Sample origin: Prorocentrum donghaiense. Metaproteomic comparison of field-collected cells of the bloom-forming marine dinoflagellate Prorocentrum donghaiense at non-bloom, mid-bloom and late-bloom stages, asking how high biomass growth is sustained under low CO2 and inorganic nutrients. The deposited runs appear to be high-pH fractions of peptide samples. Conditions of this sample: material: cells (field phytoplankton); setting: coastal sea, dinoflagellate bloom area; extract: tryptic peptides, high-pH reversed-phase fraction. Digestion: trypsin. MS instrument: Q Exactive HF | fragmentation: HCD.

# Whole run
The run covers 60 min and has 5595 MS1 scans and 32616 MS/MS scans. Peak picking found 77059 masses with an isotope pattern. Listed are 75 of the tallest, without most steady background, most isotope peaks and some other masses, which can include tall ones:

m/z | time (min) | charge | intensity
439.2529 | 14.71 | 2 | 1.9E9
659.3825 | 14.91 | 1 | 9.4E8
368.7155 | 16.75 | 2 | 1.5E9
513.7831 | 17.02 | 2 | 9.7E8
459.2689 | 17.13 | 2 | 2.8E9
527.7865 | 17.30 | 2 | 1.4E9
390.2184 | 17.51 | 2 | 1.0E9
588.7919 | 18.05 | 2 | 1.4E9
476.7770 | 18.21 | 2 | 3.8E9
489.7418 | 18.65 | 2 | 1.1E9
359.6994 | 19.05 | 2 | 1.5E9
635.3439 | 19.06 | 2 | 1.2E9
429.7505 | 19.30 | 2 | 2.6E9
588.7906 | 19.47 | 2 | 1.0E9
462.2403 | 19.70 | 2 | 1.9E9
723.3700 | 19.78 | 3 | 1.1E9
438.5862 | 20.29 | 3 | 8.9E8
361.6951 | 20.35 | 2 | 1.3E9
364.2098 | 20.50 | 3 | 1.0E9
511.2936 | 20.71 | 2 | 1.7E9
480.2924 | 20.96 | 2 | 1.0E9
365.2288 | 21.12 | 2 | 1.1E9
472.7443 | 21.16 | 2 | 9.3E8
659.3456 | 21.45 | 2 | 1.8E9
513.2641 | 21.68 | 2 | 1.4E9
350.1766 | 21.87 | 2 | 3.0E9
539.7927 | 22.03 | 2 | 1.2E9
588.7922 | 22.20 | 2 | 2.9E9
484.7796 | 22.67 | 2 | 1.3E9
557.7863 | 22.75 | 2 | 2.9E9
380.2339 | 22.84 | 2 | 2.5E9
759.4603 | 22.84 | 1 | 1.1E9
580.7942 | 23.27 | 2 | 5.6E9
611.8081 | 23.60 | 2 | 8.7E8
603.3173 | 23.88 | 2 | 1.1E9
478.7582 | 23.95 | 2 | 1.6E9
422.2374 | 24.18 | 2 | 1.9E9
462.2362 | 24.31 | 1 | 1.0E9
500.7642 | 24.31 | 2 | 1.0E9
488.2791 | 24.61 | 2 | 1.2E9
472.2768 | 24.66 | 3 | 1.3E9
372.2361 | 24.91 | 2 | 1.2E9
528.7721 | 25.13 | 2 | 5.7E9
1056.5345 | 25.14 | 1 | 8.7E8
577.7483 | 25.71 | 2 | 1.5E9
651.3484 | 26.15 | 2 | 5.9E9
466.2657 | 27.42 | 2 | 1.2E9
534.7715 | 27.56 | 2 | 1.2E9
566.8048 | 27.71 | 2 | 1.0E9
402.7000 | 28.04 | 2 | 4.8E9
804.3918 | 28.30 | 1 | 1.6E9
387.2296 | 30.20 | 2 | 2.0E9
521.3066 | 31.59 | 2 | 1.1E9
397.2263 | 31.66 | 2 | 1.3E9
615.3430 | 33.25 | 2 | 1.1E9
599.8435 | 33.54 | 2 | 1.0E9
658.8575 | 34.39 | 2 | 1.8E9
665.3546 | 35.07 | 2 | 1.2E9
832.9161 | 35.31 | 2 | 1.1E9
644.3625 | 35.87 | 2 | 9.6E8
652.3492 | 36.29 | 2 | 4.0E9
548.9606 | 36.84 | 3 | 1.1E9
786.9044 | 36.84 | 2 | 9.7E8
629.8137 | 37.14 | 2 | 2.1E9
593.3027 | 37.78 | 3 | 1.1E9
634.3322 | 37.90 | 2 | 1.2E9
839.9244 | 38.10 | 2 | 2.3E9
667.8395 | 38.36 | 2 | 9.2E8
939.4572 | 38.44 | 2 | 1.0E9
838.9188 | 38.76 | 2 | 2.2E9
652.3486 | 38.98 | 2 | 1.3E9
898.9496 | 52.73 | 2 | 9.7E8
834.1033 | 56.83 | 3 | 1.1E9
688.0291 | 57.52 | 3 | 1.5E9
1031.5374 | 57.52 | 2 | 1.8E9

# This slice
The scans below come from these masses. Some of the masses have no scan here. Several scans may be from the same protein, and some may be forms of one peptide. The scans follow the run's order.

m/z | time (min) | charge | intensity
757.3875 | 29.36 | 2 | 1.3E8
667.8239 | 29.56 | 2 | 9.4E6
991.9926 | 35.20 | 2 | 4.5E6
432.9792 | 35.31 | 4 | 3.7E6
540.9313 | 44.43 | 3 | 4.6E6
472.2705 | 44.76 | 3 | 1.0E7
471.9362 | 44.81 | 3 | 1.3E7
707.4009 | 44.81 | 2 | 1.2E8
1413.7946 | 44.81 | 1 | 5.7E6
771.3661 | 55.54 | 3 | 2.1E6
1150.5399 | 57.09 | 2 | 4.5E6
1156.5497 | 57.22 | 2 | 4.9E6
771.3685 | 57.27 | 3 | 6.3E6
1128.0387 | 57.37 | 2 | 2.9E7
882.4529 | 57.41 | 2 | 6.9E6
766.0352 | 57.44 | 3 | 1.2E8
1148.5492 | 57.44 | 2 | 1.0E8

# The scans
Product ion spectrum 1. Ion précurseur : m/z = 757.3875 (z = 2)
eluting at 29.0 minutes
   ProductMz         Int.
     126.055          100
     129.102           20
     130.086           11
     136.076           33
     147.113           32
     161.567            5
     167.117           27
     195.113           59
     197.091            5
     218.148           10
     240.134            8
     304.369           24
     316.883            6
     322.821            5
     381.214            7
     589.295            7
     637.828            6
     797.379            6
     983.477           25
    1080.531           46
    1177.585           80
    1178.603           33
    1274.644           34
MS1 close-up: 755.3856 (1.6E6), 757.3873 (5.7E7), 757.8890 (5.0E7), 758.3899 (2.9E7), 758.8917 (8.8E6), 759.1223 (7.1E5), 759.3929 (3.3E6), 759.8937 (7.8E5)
Peptide: AAPPPPPETFGAYAK (prob. 99%)
Annotated peaks:
- y1-18, 129.102
- y1-17, 130.086
- imm Y, 136.076
- y1, 147.113
- internal-PP-28, 167.117
- internal-PP, 195.113
- y2, 218.148
- b3, 240.134
- y3, 381.214
- y11^2+, 589.295
- y12^2+, 637.828
- y9, 983.477
- y10, 1080.531
- y11, 1177.585
- y12, 1274.644

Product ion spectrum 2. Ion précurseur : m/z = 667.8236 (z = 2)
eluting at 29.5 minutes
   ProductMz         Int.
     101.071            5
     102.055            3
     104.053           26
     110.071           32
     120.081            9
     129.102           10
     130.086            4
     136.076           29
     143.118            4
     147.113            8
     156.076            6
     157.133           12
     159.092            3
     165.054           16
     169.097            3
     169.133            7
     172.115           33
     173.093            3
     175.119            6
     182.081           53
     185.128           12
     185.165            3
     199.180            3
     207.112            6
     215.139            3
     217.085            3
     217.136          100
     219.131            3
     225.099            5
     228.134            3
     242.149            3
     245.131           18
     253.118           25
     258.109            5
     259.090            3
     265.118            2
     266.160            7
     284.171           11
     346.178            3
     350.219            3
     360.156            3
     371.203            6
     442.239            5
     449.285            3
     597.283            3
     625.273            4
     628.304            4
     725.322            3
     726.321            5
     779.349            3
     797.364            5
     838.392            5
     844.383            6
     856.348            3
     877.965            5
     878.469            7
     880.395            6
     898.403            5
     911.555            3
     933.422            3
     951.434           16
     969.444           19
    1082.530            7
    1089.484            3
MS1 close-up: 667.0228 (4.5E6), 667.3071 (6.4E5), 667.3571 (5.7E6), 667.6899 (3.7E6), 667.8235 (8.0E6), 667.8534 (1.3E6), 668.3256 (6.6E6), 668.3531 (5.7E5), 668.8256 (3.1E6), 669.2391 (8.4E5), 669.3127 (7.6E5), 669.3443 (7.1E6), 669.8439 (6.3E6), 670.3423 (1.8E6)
Peptide: IMNEHTATALAY (prob. 99%)
Annotated peaks:
- imm E, 102.055
- imm M, 104.053
- imm H, 110.071
- imm Y, 136.076
- internal-AL-28, 157.133
- internal-TA, 173.093
- y1, 182.081
- internal-AL, 185.128
- a2, 217.136
- b2, 245.131
- y2, 253.118
- a5, 597.283
- b5, 625.273
- b6, 726.321
- b7-18, 779.349
- b7, 797.364
- b8-18, 880.395
- b8, 898.403
- b9-18, 951.434
- b9, 969.444
- b10, 1082.530

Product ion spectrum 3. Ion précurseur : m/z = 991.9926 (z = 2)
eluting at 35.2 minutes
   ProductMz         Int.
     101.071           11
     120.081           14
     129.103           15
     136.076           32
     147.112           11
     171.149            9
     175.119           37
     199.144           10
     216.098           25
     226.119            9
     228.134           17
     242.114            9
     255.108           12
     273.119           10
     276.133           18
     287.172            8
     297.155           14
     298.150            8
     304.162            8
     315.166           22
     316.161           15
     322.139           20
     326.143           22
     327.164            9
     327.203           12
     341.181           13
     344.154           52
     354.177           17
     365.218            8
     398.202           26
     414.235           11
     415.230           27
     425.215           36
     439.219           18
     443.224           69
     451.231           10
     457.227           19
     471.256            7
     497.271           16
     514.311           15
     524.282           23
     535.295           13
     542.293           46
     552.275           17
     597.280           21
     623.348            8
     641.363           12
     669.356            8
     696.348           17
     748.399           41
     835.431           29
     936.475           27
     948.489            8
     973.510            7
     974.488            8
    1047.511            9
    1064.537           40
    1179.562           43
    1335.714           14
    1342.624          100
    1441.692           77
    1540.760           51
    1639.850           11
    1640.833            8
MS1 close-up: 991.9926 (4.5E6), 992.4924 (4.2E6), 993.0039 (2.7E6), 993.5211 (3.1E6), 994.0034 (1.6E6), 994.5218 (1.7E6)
Peptide: GASGAVVVYDQTSPVTFER (prob. 99%)
Annotated peaks:
- a2, 101.071
- imm F, 120.081
- imm Y, 136.076
- internal-VV-28, 171.149
- y1, 175.119
- internal-VV, 199.144
- b3, 216.098
- internal-GAV, 228.134
- b4-18, 255.108
- b4, 273.119
- y2, 304.162
- internal-SGAV, 315.166
- a5, 316.161
- b5-18, 326.143
- internal-GAVV, 327.203
- b5, 344.154
- a6, 415.230
- b6-18, 425.215
- b6, 443.224
- y3, 451.231
- b7-18, 524.282
- b7, 542.293
- y4, 552.275
- b8-18, 623.348
- b8, 641.363
- y6, 748.399
- y7, 835.431
- y8, 936.475
- b11, 1047.511
- y9, 1064.537
- y10, 1179.562
- y11, 1342.624
- y12, 1441.692
- y13, 1540.760

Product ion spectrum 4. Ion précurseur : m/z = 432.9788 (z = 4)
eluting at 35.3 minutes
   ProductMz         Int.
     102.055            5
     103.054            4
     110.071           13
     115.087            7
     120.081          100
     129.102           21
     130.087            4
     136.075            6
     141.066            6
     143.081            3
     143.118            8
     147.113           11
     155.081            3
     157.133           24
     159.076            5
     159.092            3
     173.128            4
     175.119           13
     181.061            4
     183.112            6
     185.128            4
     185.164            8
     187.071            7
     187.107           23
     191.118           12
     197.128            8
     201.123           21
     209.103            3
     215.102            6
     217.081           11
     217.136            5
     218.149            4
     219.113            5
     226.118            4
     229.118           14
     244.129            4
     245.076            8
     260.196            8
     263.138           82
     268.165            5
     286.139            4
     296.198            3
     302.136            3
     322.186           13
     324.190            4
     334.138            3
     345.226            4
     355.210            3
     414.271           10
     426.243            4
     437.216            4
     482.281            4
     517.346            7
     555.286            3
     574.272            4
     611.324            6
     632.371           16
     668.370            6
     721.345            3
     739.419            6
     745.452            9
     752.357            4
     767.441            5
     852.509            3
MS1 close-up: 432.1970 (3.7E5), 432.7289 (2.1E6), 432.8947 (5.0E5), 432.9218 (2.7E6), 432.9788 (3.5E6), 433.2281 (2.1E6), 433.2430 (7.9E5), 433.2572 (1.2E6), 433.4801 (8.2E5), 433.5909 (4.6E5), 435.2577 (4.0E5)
Peptide: FADVDAVDKVIEAHAK via the M+1 peak (prob. 99%)
Annotated peaks:
- imm E, 102.055
- imm H, 110.071
- imm F, 120.081
- y1-18, 129.102
- y1-17, 130.087
- y1, 147.113
- a2, 191.118
- y2-17, 201.123
- y2, 218.149
- b2, 219.113
- internal-ADV, 286.139
- b3, 334.138
- y3, 355.210
- y4, 426.243
- y5, 555.286
- y6, 668.370
- y7, 767.441

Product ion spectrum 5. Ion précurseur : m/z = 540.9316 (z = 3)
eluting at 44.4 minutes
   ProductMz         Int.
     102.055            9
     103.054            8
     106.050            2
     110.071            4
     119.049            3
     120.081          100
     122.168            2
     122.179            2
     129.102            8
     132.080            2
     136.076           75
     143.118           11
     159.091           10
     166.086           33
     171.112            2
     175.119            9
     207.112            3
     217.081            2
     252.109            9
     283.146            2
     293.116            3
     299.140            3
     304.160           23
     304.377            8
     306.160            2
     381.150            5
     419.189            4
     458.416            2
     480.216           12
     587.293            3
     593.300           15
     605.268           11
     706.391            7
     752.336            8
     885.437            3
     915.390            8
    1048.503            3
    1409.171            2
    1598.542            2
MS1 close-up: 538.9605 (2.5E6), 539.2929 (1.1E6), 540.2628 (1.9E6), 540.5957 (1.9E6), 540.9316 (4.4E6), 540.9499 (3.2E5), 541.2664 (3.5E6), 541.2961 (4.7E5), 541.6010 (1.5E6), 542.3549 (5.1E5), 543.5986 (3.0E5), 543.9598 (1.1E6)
Peptide: no confident match

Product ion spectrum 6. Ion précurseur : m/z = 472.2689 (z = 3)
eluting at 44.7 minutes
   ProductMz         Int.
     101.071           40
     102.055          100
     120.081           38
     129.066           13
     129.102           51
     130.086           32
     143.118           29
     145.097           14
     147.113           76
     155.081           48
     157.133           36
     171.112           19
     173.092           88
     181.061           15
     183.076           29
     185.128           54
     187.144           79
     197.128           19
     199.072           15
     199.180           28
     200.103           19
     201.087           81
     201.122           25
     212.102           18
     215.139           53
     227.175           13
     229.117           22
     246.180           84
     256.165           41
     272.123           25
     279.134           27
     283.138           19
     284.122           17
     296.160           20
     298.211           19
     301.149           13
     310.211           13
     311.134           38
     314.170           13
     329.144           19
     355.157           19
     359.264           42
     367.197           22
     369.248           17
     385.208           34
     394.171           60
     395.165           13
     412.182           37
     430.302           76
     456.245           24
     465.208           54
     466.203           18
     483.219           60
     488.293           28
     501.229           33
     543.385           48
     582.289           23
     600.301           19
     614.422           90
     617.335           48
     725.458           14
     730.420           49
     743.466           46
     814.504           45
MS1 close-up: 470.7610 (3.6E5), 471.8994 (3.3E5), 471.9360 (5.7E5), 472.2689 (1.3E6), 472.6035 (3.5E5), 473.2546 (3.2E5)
Peptide: EAQTAVAEALAIVK via the M+1 peak (prob. 99%)
Annotated peaks:
- imm Q, 101.071
- a1, 102.055
- y1-18, 129.102
- y1-17, 130.086
- internal-AV-28, 143.118
- y1, 147.113
- internal-AL-28, 157.133
- internal-AV, 171.112
- a2, 173.092
- b2-18, 183.076
- internal-AL, 185.128
- internal-AQ, 200.103
- b2, 201.087
- y2, 246.180
- internal-ALA, 256.165
- internal-AEA, 272.123
- internal-EAL-18, 296.160
- internal-LAI, 298.211
- a3, 301.149
- b3-18, 311.134
- internal-EAL, 314.170
- b3, 329.144
- y3, 359.264
- internal-ALAI, 369.248
- internal-AEAL, 385.208
- b4-18, 412.182
- y4, 430.302
- b5-18, 483.219
- b5, 501.229
- y5, 543.385
- b6-18, 582.289
- b6, 600.301
- y6, 614.422
- y7-18, 725.458
- y7, 743.466
- y8, 814.504

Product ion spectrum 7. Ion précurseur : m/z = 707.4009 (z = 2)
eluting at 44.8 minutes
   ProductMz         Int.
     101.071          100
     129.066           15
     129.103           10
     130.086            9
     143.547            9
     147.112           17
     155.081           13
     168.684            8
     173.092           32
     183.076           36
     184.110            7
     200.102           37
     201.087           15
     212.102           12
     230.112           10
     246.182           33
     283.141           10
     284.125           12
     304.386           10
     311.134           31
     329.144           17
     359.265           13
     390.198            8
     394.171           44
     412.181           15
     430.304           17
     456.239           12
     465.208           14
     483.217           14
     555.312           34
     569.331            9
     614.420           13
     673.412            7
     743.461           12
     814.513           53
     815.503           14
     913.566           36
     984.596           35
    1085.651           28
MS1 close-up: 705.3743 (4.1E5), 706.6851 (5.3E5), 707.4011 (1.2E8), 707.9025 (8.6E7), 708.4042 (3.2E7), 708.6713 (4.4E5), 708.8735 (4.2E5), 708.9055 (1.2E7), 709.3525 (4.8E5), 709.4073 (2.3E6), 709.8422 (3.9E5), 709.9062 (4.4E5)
Peptide: EAQTAVAEALAIVK (prob. 99%)
Annotated peaks:
- imm Q, 101.071
- y1-18, 129.103
- y1-17, 130.086
- y1, 147.112
- a2, 173.092
- b2-18, 183.076
- internal-AQ, 200.102
- b2, 201.087
- internal-QT-18, 212.102
- internal-QT, 230.112
- y2, 246.182
- b3-18, 311.134
- b3, 329.144
- y3, 359.265
- b4-18, 412.181
- y4, 430.304
- b5-18, 483.217
- y6, 614.420
- y7, 743.461
- y8, 814.513
- y9, 913.566
- y10, 984.596
- y11, 1085.651

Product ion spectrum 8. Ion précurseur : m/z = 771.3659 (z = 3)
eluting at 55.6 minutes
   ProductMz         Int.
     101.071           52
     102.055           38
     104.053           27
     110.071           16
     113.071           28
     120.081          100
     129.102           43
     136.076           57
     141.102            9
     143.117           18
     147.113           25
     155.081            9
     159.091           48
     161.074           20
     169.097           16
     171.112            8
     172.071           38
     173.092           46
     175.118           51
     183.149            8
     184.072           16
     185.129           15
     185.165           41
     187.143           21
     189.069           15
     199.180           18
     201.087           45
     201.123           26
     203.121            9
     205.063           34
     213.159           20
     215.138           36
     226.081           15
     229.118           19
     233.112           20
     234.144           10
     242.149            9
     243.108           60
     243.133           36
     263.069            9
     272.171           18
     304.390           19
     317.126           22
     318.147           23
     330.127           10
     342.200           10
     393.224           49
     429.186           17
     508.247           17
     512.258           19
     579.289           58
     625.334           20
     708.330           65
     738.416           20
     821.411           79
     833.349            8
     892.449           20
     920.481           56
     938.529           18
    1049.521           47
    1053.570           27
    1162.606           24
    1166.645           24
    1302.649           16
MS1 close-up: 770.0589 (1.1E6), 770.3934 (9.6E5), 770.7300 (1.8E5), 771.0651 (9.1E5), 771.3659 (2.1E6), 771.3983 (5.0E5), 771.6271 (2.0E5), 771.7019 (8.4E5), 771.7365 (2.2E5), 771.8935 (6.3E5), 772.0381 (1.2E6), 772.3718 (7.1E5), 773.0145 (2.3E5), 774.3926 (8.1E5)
Peptide: GMQSESGGVIGM[Oxidation]IEVIEADFAR (prob. 98%)
Annotated peaks:
- imm Q, 101.071
- imm E, 102.055
- imm M, 104.053
- imm F, 120.081
- a2, 161.074
- y1, 175.118
- b2, 189.069
- b3, 317.126
- internal-IGM[Oxidation], 318.147
- internal-IEV, 342.200
- y3, 393.224
- y4, 508.247
- y5, 579.289
- y6, 708.330
- y7, 821.411
- b9, 833.349
- y8, 920.481
- y9, 1049.521
- y10, 1162.606

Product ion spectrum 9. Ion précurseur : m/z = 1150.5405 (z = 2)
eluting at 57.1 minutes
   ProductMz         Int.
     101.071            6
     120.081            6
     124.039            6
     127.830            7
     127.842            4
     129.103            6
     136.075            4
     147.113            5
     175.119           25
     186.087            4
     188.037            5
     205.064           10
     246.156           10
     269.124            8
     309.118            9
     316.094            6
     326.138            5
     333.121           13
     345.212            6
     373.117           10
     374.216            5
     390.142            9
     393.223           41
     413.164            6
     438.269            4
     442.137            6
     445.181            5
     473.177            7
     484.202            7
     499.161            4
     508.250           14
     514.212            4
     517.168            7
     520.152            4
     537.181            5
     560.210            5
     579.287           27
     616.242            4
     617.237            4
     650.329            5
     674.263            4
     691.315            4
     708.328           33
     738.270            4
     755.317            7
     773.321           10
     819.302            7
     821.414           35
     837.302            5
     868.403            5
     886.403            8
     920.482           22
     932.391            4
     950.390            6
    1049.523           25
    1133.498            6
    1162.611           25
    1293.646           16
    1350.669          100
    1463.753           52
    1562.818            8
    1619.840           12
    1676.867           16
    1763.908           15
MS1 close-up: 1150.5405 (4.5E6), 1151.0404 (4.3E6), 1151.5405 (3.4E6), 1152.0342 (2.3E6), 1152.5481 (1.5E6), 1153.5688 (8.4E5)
Peptide: GM[Oxidation]QGM[Oxidation]SGGVIGMLEVIEADFAR (prob. 99%)
Annotated peaks:
- imm Q, 101.071
- imm F, 120.081
- y1, 175.119
- internal-QG, 186.087
- b2, 205.064
- y2, 246.156
- b3-64, 269.124
- b3-17, 316.094
- b3, 333.121
- b4-17, 373.117
- b4, 390.142
- y3, 393.223
- b5-64, 473.177
- y4, 508.250
- b5-17, 520.152
- b5, 537.181
- b6-64, 560.210
- y5, 579.287
- b7-64, 617.237
- y6, 708.328
- b9-64, 773.321
- y7, 821.414
- b10-64, 886.403
- y8, 920.482
- b10-18, 932.391
- y9, 1049.523
- y10, 1162.611
- y11, 1293.646
- y12, 1350.669
- y13, 1463.753
- y14, 1562.818
- y15, 1619.840
- y16, 1676.867
- y17, 1763.908

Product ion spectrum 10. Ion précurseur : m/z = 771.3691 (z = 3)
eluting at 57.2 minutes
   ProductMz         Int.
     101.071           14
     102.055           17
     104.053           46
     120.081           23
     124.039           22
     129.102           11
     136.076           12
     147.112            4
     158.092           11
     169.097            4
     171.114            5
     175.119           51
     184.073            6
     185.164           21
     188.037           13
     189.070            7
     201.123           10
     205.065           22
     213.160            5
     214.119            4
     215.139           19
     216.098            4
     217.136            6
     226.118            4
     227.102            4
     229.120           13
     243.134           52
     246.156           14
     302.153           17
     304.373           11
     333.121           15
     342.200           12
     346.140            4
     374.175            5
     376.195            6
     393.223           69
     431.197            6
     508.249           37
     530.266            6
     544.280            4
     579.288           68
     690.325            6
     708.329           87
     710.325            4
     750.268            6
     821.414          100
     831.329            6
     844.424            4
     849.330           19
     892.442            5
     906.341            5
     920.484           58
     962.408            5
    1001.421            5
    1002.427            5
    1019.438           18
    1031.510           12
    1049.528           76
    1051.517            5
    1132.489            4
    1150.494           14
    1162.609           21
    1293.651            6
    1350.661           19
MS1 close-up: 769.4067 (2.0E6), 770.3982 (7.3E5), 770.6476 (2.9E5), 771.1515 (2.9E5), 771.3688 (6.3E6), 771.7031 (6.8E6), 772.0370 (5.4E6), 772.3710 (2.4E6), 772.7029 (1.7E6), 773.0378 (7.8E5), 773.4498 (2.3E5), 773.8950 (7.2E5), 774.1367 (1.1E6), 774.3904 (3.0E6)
The same precursor as scan 8, but 2 min later. A modification may sit on another residue here, which would move the fragments between the two sites. Shared peaks include scan 8's y3, y4, y5, y6, y7, y8, y9 and y10.
Peptide: GM[Oxidation]QSESGGVIGMIEVIEADFAR (prob. 99%)
Annotated peaks:
- imm Q, 101.071
- imm E, 102.055
- imm M, 104.053
- imm F, 120.081
- y1-17, 158.092
- internal-IG, 171.114
- y1, 175.119
- internal-VI-28, 185.164
- internal-GM, 189.070
- internal-EV-28, 201.123
- b2, 205.065
- internal-VI, 213.160
- internal-GGV, 214.119
- internal-IE-28, 215.139
- internal-QS, 216.098
- internal-EV, 229.120
- internal-IE, 243.134
- y2, 246.156
- internal-IGM, 302.153
- b3, 333.121
- internal-IEV, 342.200
- internal-MIE, 374.175
- y3-17, 376.195
- y3, 393.223
- internal-GMIE, 431.197
- y4, 508.249
- y5, 579.288
- y6-18, 690.325
- y6, 708.329
- b8, 750.268
- y7, 821.414
- b9-18, 831.329
- b9, 849.330
- y8, 920.484
- b10, 962.408
- b11-18, 1001.421
- b11-17, 1002.427
- b11, 1019.438
- y9-18, 1031.510
- y9, 1049.528
- b12-18, 1132.489
- b12, 1150.494
- y10, 1162.609
- y11, 1293.651
- y12, 1350.661

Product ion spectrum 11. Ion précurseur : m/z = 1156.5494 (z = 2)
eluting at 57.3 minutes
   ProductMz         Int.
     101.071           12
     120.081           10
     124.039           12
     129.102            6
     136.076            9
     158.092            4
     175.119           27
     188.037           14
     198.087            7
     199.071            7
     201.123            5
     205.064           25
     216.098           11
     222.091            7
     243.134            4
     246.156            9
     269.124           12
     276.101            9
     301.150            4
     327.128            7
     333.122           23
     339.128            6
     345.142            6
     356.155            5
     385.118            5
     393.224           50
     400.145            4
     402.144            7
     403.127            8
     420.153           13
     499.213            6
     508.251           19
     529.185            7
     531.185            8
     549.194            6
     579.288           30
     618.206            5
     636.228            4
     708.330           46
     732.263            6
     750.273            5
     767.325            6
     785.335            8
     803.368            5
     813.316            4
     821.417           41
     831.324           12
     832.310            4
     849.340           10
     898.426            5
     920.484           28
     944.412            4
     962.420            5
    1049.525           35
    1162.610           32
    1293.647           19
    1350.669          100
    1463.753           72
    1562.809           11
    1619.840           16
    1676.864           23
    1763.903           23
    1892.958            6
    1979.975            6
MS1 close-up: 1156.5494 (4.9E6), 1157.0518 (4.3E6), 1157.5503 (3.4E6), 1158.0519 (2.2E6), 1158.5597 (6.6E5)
Same neutral mass as scan 10, in a different charge state and at about the same time. Recurring here: scan 10's y5, y6, y7, y8, y9, y10, y11 and y12.
Peptide: GM[Oxidation]QSESGGVIGMIEVIEADFAR (prob. 99%)
Annotated peaks:
- imm Q, 101.071
- imm F, 120.081
- y1-17, 158.092
- y1, 175.119
- internal-QS-18, 198.087
- b2, 205.064
- internal-QS, 216.098
- internal-IE, 243.134
- y2, 246.156
- b3-64, 269.124
- internal-M[Oxidation]Q, 276.101
- internal-SGGV, 301.150
- internal-QSE-18, 327.128
- b3, 333.122
- internal-QSE, 345.142
- b4-64, 356.155
- y3, 393.224
- b4-18, 402.144
- b4-17, 403.127
- b4, 420.153
- y4, 508.251
- b5-18, 531.185
- b5, 549.194
- y5, 579.288
- b6, 636.228
- y6, 708.330
- b8-18, 732.263
- b8, 750.273
- y7, 821.417
- b9-18, 831.324
- b9-17, 832.310
- b9, 849.340
- b10-64, 898.426
- y8, 920.484
- b10-18, 944.412
- b10, 962.420
- y9, 1049.525
- y10, 1162.610
- y11, 1293.647
- y12, 1350.669
- y13, 1463.753
- y14, 1562.809
- y15, 1619.840
- y16, 1676.864
- y17, 1763.903
- y19, 1979.975

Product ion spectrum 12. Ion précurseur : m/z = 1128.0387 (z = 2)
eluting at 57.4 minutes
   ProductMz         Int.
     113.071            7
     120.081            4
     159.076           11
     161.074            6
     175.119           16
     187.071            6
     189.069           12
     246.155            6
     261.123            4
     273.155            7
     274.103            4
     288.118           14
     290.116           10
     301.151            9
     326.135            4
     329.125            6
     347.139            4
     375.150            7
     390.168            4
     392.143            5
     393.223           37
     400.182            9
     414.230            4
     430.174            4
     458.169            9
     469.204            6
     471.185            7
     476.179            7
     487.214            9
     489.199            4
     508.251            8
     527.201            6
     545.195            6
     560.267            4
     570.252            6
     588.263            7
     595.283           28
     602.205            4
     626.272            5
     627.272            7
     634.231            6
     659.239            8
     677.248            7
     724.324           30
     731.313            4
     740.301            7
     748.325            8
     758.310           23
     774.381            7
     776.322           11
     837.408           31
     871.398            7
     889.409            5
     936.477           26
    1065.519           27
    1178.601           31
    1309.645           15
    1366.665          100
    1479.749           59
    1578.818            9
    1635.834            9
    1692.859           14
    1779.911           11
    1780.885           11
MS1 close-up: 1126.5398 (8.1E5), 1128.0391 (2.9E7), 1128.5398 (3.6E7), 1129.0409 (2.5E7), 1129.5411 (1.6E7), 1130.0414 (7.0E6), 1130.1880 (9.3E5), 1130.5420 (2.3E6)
Relative to scan 8, the neutral mass is about 57.01 Da lighter. Shared peaks include scan 8's y1, y3 and y4. Shifted by that mass: scan 8's b9 to 776.322 (b8 here).
Peptide: MQSESGGVIGM[Oxidation]IEVIEADFAR (prob. 99%)
Annotated peaks:
- imm F, 120.081
- internal-AD-28, 159.076
- y1, 175.119
- internal-AD, 187.071
- y2, 246.155
- internal-ESG, 274.103
- internal-SGGV, 301.151
- b3-18, 329.125
- b3, 347.139
- internal-M[Oxidation]IE, 390.168
- y3, 393.223
- b4-18, 458.169
- b4, 476.179
- y4, 508.251
- b7-18, 659.239
- b7, 677.248
- a8, 748.325
- b8-18, 758.310
- b8, 776.322
- b9-18, 871.398
- b9, 889.409
- y11, 1309.645
- y12, 1366.665
- y13, 1479.749
- y14, 1578.818
- y15, 1635.834
- y16, 1692.859

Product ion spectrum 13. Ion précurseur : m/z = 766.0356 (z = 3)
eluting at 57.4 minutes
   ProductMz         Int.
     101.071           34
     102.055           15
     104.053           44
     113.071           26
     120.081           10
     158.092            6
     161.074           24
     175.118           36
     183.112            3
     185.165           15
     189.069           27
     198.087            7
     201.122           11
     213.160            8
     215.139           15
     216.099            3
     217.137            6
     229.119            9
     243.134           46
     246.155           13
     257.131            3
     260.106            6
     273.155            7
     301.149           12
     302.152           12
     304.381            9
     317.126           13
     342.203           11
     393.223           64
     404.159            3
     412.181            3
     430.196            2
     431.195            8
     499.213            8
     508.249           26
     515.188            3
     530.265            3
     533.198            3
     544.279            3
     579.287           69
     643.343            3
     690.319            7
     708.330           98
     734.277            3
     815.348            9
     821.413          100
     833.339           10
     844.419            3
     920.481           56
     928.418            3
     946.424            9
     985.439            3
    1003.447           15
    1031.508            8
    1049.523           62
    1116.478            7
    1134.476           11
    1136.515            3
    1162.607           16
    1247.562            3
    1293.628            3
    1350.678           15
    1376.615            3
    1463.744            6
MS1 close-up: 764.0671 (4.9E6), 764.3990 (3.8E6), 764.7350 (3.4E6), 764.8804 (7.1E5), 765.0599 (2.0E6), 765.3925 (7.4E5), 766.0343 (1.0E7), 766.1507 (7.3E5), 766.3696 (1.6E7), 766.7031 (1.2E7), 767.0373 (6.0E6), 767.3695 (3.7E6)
Against scan 8, this peptide measures about 15.99 Da lighter. Shared peaks include scan 8's y3, y4, y5, y6, y7, y8, y9 and y10.
Peptide: GMQSESGGVIGMIEVIEADFAR (prob. 99%)
Annotated peaks:
- imm Q, 101.071
- imm E, 102.055
- imm M, 104.053
- imm F, 120.081
- y1-17, 158.092
- a2, 161.074
- y1, 175.118
- internal-VI-28, 185.165
- b2, 189.069
- internal-QS-18, 198.087
- internal-EV-28, 201.122
- internal-VI, 213.160
- internal-IE-28, 215.139
- internal-QS, 216.099
- internal-EV, 229.119
- internal-IE, 243.134
- y2, 246.155
- internal-MQ, 260.106
- internal-SGGV, 301.149
- internal-IGM, 302.152
- b3, 317.126
- internal-IEV, 342.203
- y3, 393.223
- b4, 404.159
- internal-GMIE, 431.195
- y4, 508.249
- b5-18, 515.188
- b5, 533.198
- y5, 579.287
- y6-18, 690.319
- y6, 708.330
- b8, 734.277
- y7, 821.413
- b9, 833.339
- y8, 920.481
- b10-18, 928.418
- b10, 946.424
- b11-18, 985.439
- b11, 1003.447
- y9-18, 1031.508
- y9, 1049.523
- b12-18, 1116.478
- y10, 1162.607
- b13, 1247.562
- y12, 1350.678
- b14, 1376.615
- y13, 1463.744

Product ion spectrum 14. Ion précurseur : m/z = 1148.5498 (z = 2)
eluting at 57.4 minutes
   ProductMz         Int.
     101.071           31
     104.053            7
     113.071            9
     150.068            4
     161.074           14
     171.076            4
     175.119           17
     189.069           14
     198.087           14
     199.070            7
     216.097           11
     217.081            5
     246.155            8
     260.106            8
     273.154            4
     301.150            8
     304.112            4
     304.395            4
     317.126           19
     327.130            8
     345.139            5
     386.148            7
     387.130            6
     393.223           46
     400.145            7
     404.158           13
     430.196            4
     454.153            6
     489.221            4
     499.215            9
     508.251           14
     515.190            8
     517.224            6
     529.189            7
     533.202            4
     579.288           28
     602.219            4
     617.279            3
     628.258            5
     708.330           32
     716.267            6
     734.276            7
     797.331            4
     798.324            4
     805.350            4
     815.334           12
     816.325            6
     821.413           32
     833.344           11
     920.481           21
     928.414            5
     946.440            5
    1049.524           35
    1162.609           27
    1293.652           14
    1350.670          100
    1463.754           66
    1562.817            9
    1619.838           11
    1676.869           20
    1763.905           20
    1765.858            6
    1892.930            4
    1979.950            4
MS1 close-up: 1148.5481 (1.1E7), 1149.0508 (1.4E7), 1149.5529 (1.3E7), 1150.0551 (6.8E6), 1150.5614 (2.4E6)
The same neutral mass as scan 13, at another charge and at about the same time. Shared peaks include scan 13's y5, y6, y7, y8, y9, y10, y12 and y13.
Peptide: GMQSESGGVIGMIEVIEADFAR (prob. 99%)
Annotated peaks:
- imm Q, 101.071
- imm M, 104.053
- a2, 161.074
- y1, 175.119
- b2, 189.069
- internal-QS-18, 198.087
- internal-SE-18, 199.070
- internal-QS, 216.097
- internal-SE, 217.081
- y2, 246.155
- internal-MQ, 260.106
- internal-SGGV, 301.150
- internal-SES, 304.112
- b3, 317.126
- internal-QSE-18, 327.130
- internal-QSE, 345.139
- b4-18, 386.148
- b4-17, 387.130
- y3, 393.223
- b4, 404.158
- y4, 508.251
- b5-18, 515.190
- b5, 533.202
- y5, 579.288
- b6-18, 602.219
- y6, 708.330
- b8-18, 716.267
- b8, 734.276
- a9, 805.350
- b9-18, 815.334
- b9-17, 816.325
- y7, 821.413
- b9, 833.344
- y8, 920.481
- b10-18, 928.414
- y9, 1049.524
- y10, 1162.609
- y11, 1293.652
- y12, 1350.670
- y13, 1463.754
- y14, 1562.817
- y15, 1619.838
- y16, 1676.869
- y17, 1763.905
- y18, 1892.930

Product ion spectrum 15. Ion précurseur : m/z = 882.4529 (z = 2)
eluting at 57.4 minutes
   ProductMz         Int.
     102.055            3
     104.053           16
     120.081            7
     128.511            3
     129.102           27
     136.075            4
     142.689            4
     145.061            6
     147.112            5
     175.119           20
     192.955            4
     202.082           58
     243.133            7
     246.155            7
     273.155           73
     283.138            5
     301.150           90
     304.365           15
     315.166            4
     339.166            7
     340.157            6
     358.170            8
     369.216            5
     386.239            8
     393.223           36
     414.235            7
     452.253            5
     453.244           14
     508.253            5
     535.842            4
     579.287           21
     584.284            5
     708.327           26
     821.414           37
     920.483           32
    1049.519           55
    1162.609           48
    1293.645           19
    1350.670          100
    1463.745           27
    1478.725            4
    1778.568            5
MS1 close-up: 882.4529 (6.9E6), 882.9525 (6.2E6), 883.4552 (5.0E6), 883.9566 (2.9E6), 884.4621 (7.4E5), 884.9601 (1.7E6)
Peptide: SGGVIGMLEVIEADFAR (prob. 50%); SGGVIGMIEVIEADFAR (prob. 50%)
Mass alone cannot separate the I and L versions.
Annotated peaks, taking the likeliest candidate:
- imm E, 102.055
- imm M, 104.053
- imm F, 120.081
- b2, 145.061
- y1, 175.119
- b3, 202.082
- internal-LE, 243.133
- y2, 246.155
- a4, 273.155
- b4-18, 283.138
- b4, 301.150
- a5, 386.239
- y3, 393.223
- b5, 414.235
- b6-18, 453.244
- y4, 508.253
- y5, 579.287
- b7-18, 584.284
- y6, 708.327
- y7, 821.414
- y8, 920.483
- y9, 1049.519
- y10, 1162.609
- y11, 1293.645
- y12, 1350.670
- y13, 1463.745

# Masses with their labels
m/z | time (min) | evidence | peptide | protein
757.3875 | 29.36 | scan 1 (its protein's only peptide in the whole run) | AAPPPPPETFGAYAK | Uncharacterized protein (A0ABN9RCK4) (rests on one peptide)
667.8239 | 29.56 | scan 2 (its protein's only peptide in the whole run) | IMNEHTATALAY | Heat shock protein 70 (A0ABN9XKM0) (rests on one peptide)
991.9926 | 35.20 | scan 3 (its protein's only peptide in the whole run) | GASGAVVVYDQTSPVTFER | Ras-related protein Rab-5C (A0ABN9UMK9) (rests on one peptide)
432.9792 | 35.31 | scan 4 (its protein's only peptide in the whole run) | FADVDAVDKVIEAHAK via the M+1 peak | RRM domain-containing protein (A0ABN9RNI2) (rests on one peptide)
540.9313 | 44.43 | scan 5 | unassigned | -
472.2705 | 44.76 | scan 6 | EAQTAVAEALAIVK via the M+1 peak | Uncharacterized protein (A0ABN9PKI8)
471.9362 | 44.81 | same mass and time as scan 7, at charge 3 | EAQTAVAEALAIVK | Uncharacterized protein (A0ABN9PKI8)
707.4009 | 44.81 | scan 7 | EAQTAVAEALAIVK | Uncharacterized protein (A0ABN9PKI8)
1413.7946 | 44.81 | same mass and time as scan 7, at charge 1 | EAQTAVAEALAIVK | Uncharacterized protein (A0ABN9PKI8)
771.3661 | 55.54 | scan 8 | GMQSESGGVIGM[Oxidation]IEVIEADFAR | a variant or close relative of Uncharacterized protein (A0ABN9PKI8)
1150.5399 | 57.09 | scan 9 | GM[Oxidation]QGM[Oxidation]SGGVIGMLEVIEADFAR | Uncharacterized protein (A0ABN9PKI8)
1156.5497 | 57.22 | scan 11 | GM[Oxidation]QSESGGVIGMIEVIEADFAR | a variant or close relative of Uncharacterized protein (A0ABN9PKI8)
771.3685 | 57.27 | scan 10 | GM[Oxidation]QSESGGVIGMIEVIEADFAR | a variant or close relative of Uncharacterized protein (A0ABN9PKI8)
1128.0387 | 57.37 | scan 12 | MQSESGGVIGM[Oxidation]IEVIEADFAR | a variant or close relative of Uncharacterized protein (A0ABN9PKI8)
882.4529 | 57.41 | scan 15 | SGGVIGMLEVIEADFAR (I or L uncertain) | Uncharacterized protein (A0ABN9PKI8)
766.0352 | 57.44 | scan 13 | GMQSESGGVIGMIEVIEADFAR | a variant or close relative of Uncharacterized protein (A0ABN9PKI8)
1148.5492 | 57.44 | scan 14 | GMQSESGGVIGMIEVIEADFAR | a variant or close relative of Uncharacterized protein (A0ABN9PKI8)

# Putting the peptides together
- Scans 6, 7, 8, 9, 10, 11, 12, 13, 14 and 15: 5 peptides of Uncharacterized protein (PCOR1329_LOCUS3810, A0ABN9PKI8, Prorocentrum cordatum) or of its close relatives.